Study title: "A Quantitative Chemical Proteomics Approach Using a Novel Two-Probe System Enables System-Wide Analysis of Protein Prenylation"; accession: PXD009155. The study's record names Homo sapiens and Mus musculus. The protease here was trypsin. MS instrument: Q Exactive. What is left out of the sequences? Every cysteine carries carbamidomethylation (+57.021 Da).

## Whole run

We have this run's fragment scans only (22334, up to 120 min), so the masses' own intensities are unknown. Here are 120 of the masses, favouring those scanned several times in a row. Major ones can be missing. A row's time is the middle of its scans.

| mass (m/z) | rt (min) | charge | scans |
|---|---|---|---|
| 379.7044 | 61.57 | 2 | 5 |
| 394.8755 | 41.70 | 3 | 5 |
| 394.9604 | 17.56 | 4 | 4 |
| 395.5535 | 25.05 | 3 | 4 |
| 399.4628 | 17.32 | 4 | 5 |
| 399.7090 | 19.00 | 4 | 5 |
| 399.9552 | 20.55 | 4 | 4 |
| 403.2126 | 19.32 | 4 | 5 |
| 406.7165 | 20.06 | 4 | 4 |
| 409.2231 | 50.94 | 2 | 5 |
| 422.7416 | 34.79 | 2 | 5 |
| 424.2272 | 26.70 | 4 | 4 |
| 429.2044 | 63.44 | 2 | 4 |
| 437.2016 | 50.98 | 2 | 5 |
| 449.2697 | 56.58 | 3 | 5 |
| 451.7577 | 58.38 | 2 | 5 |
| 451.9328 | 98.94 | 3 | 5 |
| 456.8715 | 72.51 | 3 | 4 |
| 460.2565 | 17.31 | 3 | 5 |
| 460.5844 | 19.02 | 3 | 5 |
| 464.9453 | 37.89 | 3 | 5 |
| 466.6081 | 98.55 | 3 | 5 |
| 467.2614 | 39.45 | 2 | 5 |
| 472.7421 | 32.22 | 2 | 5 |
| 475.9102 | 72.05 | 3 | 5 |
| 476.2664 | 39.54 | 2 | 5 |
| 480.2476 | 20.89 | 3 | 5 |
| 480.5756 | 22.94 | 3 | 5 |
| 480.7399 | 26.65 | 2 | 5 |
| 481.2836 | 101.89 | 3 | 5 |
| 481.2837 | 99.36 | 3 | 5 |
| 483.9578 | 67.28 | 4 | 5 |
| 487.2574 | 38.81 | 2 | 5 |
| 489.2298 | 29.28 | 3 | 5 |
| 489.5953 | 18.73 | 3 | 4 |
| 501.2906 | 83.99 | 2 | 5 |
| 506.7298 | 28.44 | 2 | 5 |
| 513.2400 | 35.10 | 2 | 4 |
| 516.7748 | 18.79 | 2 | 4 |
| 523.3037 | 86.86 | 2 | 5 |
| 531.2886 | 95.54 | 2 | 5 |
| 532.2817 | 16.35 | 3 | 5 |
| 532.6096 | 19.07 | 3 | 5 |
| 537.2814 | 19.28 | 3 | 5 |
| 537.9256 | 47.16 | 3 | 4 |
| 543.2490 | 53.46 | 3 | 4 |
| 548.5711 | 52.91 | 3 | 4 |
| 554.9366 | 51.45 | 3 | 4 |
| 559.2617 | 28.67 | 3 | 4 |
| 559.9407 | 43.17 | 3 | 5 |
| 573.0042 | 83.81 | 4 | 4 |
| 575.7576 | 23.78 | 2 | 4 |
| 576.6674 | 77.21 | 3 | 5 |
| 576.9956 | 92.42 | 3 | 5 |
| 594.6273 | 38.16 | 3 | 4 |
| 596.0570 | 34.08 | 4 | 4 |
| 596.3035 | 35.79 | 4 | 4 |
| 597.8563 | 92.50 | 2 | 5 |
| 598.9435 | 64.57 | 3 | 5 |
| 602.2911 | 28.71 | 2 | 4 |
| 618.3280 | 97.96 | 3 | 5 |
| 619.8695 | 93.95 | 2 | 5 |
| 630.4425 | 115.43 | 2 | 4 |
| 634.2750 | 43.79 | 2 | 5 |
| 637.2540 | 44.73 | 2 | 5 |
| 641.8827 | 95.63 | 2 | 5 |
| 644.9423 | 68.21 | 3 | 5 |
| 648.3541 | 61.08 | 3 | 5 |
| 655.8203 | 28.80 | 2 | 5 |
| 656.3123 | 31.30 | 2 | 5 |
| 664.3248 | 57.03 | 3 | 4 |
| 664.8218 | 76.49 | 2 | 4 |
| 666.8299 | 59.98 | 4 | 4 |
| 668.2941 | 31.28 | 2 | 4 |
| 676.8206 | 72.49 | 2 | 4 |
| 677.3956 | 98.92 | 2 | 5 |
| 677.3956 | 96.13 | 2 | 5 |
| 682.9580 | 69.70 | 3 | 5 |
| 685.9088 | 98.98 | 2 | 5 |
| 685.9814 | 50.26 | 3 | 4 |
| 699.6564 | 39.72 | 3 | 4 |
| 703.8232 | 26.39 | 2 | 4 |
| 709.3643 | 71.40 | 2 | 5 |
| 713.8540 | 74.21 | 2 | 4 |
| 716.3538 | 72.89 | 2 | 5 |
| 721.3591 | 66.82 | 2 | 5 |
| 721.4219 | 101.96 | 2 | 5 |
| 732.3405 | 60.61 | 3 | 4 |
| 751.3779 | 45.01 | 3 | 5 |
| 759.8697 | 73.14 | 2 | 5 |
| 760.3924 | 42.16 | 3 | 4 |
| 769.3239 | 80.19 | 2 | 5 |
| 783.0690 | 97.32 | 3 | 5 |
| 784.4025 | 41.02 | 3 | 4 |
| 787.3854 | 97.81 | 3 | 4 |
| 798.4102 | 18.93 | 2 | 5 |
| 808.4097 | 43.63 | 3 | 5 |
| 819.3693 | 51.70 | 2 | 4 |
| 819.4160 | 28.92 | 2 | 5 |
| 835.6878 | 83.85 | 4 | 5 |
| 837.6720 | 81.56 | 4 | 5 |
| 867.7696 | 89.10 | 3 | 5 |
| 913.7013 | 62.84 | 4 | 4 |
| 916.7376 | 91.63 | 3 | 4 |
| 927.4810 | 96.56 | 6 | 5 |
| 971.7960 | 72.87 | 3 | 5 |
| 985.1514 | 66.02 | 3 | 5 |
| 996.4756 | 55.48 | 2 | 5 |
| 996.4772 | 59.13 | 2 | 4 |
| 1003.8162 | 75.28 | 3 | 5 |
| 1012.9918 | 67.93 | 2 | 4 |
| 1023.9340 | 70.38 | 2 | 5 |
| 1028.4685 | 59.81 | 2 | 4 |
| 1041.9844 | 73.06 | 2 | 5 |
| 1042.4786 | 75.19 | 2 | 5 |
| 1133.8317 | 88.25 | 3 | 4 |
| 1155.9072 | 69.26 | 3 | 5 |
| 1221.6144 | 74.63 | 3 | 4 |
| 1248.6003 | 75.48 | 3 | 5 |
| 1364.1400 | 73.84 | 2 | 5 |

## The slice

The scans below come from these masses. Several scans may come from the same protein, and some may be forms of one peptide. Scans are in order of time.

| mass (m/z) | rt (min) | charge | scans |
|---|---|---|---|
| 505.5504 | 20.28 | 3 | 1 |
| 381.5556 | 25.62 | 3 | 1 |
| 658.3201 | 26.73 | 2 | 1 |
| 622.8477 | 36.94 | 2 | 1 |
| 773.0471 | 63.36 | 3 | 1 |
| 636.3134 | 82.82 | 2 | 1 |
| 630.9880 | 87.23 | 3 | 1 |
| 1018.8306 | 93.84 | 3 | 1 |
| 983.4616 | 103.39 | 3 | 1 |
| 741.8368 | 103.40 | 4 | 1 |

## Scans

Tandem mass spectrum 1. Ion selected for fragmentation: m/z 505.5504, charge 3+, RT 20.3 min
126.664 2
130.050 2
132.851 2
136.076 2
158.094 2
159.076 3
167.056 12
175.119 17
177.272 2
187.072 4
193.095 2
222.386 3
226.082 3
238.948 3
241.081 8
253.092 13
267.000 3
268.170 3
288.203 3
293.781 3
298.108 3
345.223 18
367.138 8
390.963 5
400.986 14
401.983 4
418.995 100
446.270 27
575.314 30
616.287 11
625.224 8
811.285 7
Leading candidate: DHNEEEGEETGLR 99%
Matched peaks:
175.119,y1
288.203,y2
345.223,y3
446.270,y4
575.314,y5
253.092,b2
367.138,b3
625.224,b5
811.285,b7
158.094,y1-17
159.076,TG internal
187.072,EG internal

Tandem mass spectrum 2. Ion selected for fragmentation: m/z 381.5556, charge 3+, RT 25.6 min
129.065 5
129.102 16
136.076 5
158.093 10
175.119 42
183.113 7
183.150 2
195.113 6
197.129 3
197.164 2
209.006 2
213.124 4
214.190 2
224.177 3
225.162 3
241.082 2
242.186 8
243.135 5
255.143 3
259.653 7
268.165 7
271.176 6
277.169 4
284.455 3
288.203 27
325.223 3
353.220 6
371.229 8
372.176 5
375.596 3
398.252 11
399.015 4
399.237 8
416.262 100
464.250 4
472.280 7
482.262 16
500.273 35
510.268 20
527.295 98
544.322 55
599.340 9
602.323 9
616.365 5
Leading candidate: KLEEVQQLR 99%
Matched peaks:
175.119,y1
288.203,y2
416.262,y3
544.322,y4
242.186,b2
371.229,b3
500.273,b4
599.340,b5
158.093,y1-17
271.176,y2-17
398.252,y3-18
399.237,y3-17
527.295,y4-17
224.177,b2-18
225.162,b2-17
353.220,b3-18
482.262,b4-18
214.190,a2
472.280,a4
243.135,LE internal
372.176,LEE internal

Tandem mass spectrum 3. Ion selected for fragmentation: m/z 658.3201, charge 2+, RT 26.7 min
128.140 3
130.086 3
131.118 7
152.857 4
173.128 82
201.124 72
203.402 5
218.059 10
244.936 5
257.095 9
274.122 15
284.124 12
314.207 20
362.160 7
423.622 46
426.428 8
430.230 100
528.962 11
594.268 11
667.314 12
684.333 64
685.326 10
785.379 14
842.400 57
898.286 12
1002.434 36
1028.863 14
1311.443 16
Leading candidate: LSSAN[+0.9840]GHEERSK 35% / LSSANGHEERSK via the M+1 peak 20% / other 45%
Matched peaks for the first candidate:
785.379,y6
842.400,y7
201.124,b2
130.086,y1-17
173.128,a2

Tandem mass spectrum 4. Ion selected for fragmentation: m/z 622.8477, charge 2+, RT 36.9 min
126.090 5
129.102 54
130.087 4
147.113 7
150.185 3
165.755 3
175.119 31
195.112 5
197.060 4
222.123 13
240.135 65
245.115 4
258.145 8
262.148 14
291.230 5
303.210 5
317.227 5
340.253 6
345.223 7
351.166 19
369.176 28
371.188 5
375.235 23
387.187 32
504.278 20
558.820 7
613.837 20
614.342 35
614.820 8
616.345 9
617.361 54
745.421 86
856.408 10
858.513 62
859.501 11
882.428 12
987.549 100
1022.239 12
Leading candidate: EKEIQLESLR 99%
Matched peaks:
175.119,y1
375.235,y3
504.278,y4
617.361,y5
745.421,y6
858.513,y7
987.549,y8
258.145,b2
387.187,b3
240.135,b2-18
369.176,b3-18
613.837,p-18^2+

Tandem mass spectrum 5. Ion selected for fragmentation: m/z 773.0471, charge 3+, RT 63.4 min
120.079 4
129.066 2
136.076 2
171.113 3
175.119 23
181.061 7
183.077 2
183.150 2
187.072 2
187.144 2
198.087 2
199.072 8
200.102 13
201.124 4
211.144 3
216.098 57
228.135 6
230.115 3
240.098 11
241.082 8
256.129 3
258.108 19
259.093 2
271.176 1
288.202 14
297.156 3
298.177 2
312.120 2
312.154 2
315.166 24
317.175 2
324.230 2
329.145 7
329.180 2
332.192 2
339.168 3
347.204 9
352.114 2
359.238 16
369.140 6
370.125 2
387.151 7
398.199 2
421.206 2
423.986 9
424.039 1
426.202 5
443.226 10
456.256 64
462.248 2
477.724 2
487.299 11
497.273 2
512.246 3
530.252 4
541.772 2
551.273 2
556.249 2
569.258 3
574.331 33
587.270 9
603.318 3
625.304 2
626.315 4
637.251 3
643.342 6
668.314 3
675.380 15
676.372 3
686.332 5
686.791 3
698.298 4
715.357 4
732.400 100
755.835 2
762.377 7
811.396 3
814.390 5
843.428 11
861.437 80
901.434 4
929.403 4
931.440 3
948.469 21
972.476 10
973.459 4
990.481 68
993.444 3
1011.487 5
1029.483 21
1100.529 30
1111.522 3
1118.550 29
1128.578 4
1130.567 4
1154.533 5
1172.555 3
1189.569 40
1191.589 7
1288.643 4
Leading candidate: SQVQSLEQEVAQEEGTSQALR 99%
Matched peaks:
175.119,y1
288.202,y2
359.238,y3
487.299,y4
574.331,y5
675.380,y6
732.400,y7
861.437,y8
990.481,y9
1118.550,y10
1189.569,y11
1288.643,y12
216.098,b2
315.166,b3
443.226,b4
530.252,b5
643.342,b6
1029.483,b9
271.176,y2-17
843.428,y8-18
972.476,y9-18
973.459,y9-17
1100.529,y10-18
551.273,y10-17^2+
1172.555,y11-17
198.087,b2-18
199.072,b2-17
297.156,b3-18
426.202,b4-17
512.246,b5-18
626.315,b6-17
1011.487,b9-18
1111.522,b10-17
171.113,VA internal
187.072,EG internal
200.102,AQ internal
201.124,SL internal
228.135,QV internal
230.115,EQ-28 internal
240.098,EQ-18 internal
241.082,EE-18 internal
258.108,EQ internal
259.093,EE internal
329.145,AQE internal
329.180,QSL internal
369.140,EQE-18 internal
387.151,EQE internal

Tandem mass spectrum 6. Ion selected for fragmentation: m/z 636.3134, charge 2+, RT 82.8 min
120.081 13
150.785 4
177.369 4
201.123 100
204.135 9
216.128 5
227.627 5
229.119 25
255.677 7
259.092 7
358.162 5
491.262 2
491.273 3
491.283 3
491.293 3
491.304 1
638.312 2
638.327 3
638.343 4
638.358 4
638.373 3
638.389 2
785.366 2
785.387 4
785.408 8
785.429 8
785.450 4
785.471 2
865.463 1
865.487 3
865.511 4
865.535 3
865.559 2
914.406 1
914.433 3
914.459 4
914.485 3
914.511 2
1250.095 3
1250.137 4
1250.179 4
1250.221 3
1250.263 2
Leading candidate: DLEEFFSTVGK 98%
Matched peaks:
204.135,y2
491.283,y5
638.358,y6
785.429,y7
914.459,y8
229.119,b2
358.162,b3
201.123,a2
259.092,EE internal
120.081,imm(F)

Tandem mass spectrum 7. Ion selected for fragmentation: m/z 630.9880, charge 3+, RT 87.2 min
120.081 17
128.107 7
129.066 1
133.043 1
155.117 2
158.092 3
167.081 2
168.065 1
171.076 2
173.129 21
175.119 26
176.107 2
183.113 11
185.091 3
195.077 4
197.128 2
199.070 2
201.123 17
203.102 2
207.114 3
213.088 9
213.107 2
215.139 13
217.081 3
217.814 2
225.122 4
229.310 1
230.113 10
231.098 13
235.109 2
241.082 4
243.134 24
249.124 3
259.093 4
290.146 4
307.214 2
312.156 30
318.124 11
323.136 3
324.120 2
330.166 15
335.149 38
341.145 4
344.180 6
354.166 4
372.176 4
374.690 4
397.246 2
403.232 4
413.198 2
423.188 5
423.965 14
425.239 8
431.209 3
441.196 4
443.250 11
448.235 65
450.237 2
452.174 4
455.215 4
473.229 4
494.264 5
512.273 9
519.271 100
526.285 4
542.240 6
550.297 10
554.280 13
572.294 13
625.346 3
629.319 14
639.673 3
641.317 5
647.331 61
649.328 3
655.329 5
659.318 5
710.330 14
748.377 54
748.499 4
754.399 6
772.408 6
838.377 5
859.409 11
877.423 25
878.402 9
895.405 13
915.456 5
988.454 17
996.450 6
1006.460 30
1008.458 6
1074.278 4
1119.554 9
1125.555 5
Leading candidate: VTELESLLEETQAICR 99%
Matched peaks:
175.119,y1
335.149,y2
448.235,y3
519.271,y4
647.331,y5
748.377,y6
374.690,y6^2+
877.423,y7
1006.460,y8
1119.554,y9
201.123,b2
330.166,b3
443.250,b4
572.294,b5
659.318,b6
772.408,b7
158.092,y1-17
318.124,y2-17
431.209,y3-17
859.409,y7-18
988.454,y8-18
183.113,b2-18
312.156,b3-18
425.239,b4-18
554.280,b5-18
641.317,b6-18
754.399,b7-18
1125.555,b10-18
173.129,a2
199.070,ES-18 internal
203.102,TE-28 internal
213.088,TE-18 internal
215.139,EL-28 internal
217.081,ES internal
225.122,EL-18 internal
230.113,TQ internal
231.098,TE internal
241.082,EE-18 internal
243.134,EL internal
259.093,EE internal
344.180,TEL internal
354.166,ELE-18 internal
372.176,ELE internal
133.043,imm(C(cam))

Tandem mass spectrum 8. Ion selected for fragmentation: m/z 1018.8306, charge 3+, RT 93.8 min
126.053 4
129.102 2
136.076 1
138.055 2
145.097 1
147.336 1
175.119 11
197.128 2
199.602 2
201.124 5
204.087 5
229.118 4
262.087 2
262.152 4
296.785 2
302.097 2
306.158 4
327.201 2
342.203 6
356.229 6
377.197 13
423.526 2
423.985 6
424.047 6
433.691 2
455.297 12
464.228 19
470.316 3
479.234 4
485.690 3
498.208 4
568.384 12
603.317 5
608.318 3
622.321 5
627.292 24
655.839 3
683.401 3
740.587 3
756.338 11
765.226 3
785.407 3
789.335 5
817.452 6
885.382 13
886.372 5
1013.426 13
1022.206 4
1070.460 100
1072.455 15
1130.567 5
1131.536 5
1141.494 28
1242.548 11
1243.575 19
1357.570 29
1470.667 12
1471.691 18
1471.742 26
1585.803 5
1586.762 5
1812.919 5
Leading candidate: KQVVIDGETCLLDILDTAGQEEYSAMR 99%
Matched peaks:
175.119,y1
306.158,y2
377.197,y3
464.228,y4
627.292,y5
756.338,y6
885.382,y7
1013.426,y8
1070.460,y9
1141.494,y10
1242.548,y11
1357.570,y12
1470.667,y13
356.229,b3
455.297,b4
568.384,b5
683.401,b6
342.203,b6^2+
1130.567,b10
622.321,b11^2+
1471.742,b13
1812.919,b16
498.208,y8-18^2+
201.124,ID-28 internal
229.118,ID internal
262.087,TC internal
302.097,DGE internal
327.201,QVV internal
136.076,imm(Y)

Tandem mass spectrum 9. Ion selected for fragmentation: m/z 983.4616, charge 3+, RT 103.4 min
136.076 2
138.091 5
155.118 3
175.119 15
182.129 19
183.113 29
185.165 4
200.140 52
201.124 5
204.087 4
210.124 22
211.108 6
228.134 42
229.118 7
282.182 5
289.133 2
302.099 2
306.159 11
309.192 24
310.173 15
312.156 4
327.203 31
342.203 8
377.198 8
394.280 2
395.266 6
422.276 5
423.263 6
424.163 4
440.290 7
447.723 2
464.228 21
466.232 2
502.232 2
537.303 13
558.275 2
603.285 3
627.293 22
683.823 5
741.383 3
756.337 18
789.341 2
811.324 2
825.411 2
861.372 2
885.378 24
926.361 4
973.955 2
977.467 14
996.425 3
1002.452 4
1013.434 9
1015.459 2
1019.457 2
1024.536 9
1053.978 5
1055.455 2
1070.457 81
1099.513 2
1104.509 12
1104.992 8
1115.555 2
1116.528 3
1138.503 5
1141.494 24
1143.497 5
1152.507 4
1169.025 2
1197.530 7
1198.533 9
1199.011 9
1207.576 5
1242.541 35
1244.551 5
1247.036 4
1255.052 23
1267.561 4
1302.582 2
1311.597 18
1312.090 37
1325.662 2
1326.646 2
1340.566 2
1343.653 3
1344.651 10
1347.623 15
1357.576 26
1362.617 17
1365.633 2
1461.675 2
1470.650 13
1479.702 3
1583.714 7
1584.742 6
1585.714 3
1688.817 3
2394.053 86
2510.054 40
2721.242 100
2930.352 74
Compared with scan 8, this peptide measures about 106.11 Da lighter. Recurring here: scan 8's y6, y7, y8, y9, y10, y11, y12 and y13. Moved by the same mass: scan 8's b13 to 1365.633 (b12 here).
Leading candidate: QVVIDGETCLLDILDTAGQEEYSAMR + a sodium ion in place of a proton (+21.982 Da) (site open) 90%
Matched peaks:
175.119,y1
306.159,y2
377.198,y3
464.228,y4
627.293,y5
756.337,y6
885.378,y7
1013.434,y8
1070.457,y9
1141.494,y10
1242.541,y11
1357.576,y12
1470.650,y13
973.955,y17^2+
1053.978,y18^2+
1104.509,y19^2+
1169.025,y20^2+
2394.053,y21
1197.530,y21^2+
1255.052,y22^2+
1311.597,y23^2+
2721.242,y24
228.134,b2
327.203,b3
440.290,b4
741.383,b7
1002.452,b9
1115.555,b10
1365.633,b12
289.133,y2-17
996.425,y8-17
1302.582,y23-18^2+
210.124,b2-18
211.108,b2-17
309.192,b3-18
310.173,b3-17
422.276,b4-18
423.263,b4-17
537.303,b5-18
825.411,b8-17
1347.623,b12-18
1461.675,b13-17
1688.817,b15-18
200.140,a2
977.467,p-18^3+
201.124,ID-28 internal
229.118,ID internal
302.099,DGE internal
342.203,ILD internal
136.076,imm(Y)
1312.090,y23^2+ isotope

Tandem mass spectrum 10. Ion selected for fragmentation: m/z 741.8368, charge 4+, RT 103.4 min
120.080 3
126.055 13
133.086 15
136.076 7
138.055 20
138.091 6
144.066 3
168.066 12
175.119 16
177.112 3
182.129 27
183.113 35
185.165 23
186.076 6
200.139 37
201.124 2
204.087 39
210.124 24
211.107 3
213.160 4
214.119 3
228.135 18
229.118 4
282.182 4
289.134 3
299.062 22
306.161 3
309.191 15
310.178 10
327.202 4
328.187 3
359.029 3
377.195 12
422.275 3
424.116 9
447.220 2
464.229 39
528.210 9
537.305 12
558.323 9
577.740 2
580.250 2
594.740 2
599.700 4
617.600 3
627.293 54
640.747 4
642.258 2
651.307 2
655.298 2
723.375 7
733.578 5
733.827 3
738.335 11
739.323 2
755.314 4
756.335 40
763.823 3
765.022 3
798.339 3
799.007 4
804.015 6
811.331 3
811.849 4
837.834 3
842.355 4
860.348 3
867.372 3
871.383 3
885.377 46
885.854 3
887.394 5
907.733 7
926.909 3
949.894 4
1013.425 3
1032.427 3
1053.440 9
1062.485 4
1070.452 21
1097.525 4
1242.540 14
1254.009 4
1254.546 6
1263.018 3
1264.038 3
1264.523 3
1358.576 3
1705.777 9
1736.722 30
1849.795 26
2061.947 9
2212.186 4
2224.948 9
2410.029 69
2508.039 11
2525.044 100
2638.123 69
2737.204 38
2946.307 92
Relative to scan 9, the neutral mass is about 15.96 Da heavier. The peaks in common include scan 9's y3, y4, y5, y6, y7, y8, y9 and y11. Shifted by that mass, divided by the ion's charge: that scan's y21 to 2410.029, y22^2+ to 1263.018, y24 to 2737.204.
Leading candidate: QVVIDGETCLLDILDTAGQEEYSAMR and a calcium ion in place of two protons (+37.947 Da), position not fixed by the fragments 90%
Matched peaks:
175.119,y1
306.161,y2
377.195,y3
464.229,y4
627.293,y5
756.335,y6
885.377,y7
1013.425,y8
1070.452,y9
1242.540,y11
1736.722,y15
1849.795,y16
2410.029,y21
2525.044,y22
1263.018,y22^2+
2638.123,y23
2737.204,y24
228.135,b2
327.202,b3
289.134,y2-17
867.372,y7-18
1053.440,y9-17
860.348,y15-17^2+
2508.039,y22-17
1254.009,y22-18^2+
210.124,b2-18
211.107,b2-17
309.191,b3-18
310.178,b3-17
422.275,b4-18
537.305,b5-18
723.375,b7-18
1097.525,b10-18
1705.777,b15-17
2061.947,b19-18
200.139,a2
185.165,VI-28 internal
201.124,ID-28 internal
213.160,VI internal
229.118,ID internal
328.187,VID internal
136.076,imm(Y)

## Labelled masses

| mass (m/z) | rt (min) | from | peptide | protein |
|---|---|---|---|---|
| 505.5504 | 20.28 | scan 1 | DHNEEEGEETGLR | LRRFIP1 |
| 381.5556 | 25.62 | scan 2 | KLEEVQQLR | CEP85 |
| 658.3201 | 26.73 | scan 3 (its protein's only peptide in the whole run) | LSSAN[+0.9840]GHEERSK (only a guess) | RBM39, if the peptide is right (rests on one peptide) |
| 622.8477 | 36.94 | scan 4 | EKEIQLESLR | CEP85 |
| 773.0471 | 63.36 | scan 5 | SQVQSLEQEVAQEEGTSQALR | CEP85 |
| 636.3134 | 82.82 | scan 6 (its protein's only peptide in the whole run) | DLEEFFSTVGK | RBM39 (rests on one peptide) |
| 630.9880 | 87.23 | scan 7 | VTELESLLEETQAICR | CEP85 |
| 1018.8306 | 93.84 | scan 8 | KQVVIDGETCLLDILDTAGQEEYSAMR | HRAS (or a close relative) |
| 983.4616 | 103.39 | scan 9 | QVVIDGETCLLDILDTAGQEEYSAMR, carrying a sodium ion in place of a proton (+21.982 Da) at an undetermined site | HRAS (or a close relative) |
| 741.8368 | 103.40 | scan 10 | QVVIDGETCLLDILDTAGQEEYSAMR with a calcium ion in place of two protons (+37.947 Da); the site is not settled | HRAS (or a close relative) |

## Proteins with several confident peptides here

- Scans 2, 4, 5 and 7: 4 peptides of Centrosomal protein of 85 kDa (CEP85, Q6P2H3). These scans cover residues 513-538, 595-615 and 729-737 of its 762 residues.
- Scans 8, 9 and 10: 2 peptides of GTPase HRas (HRAS, P01112). These scans cover residues 42-68 of its 189 residues. Each could also come from a close relative.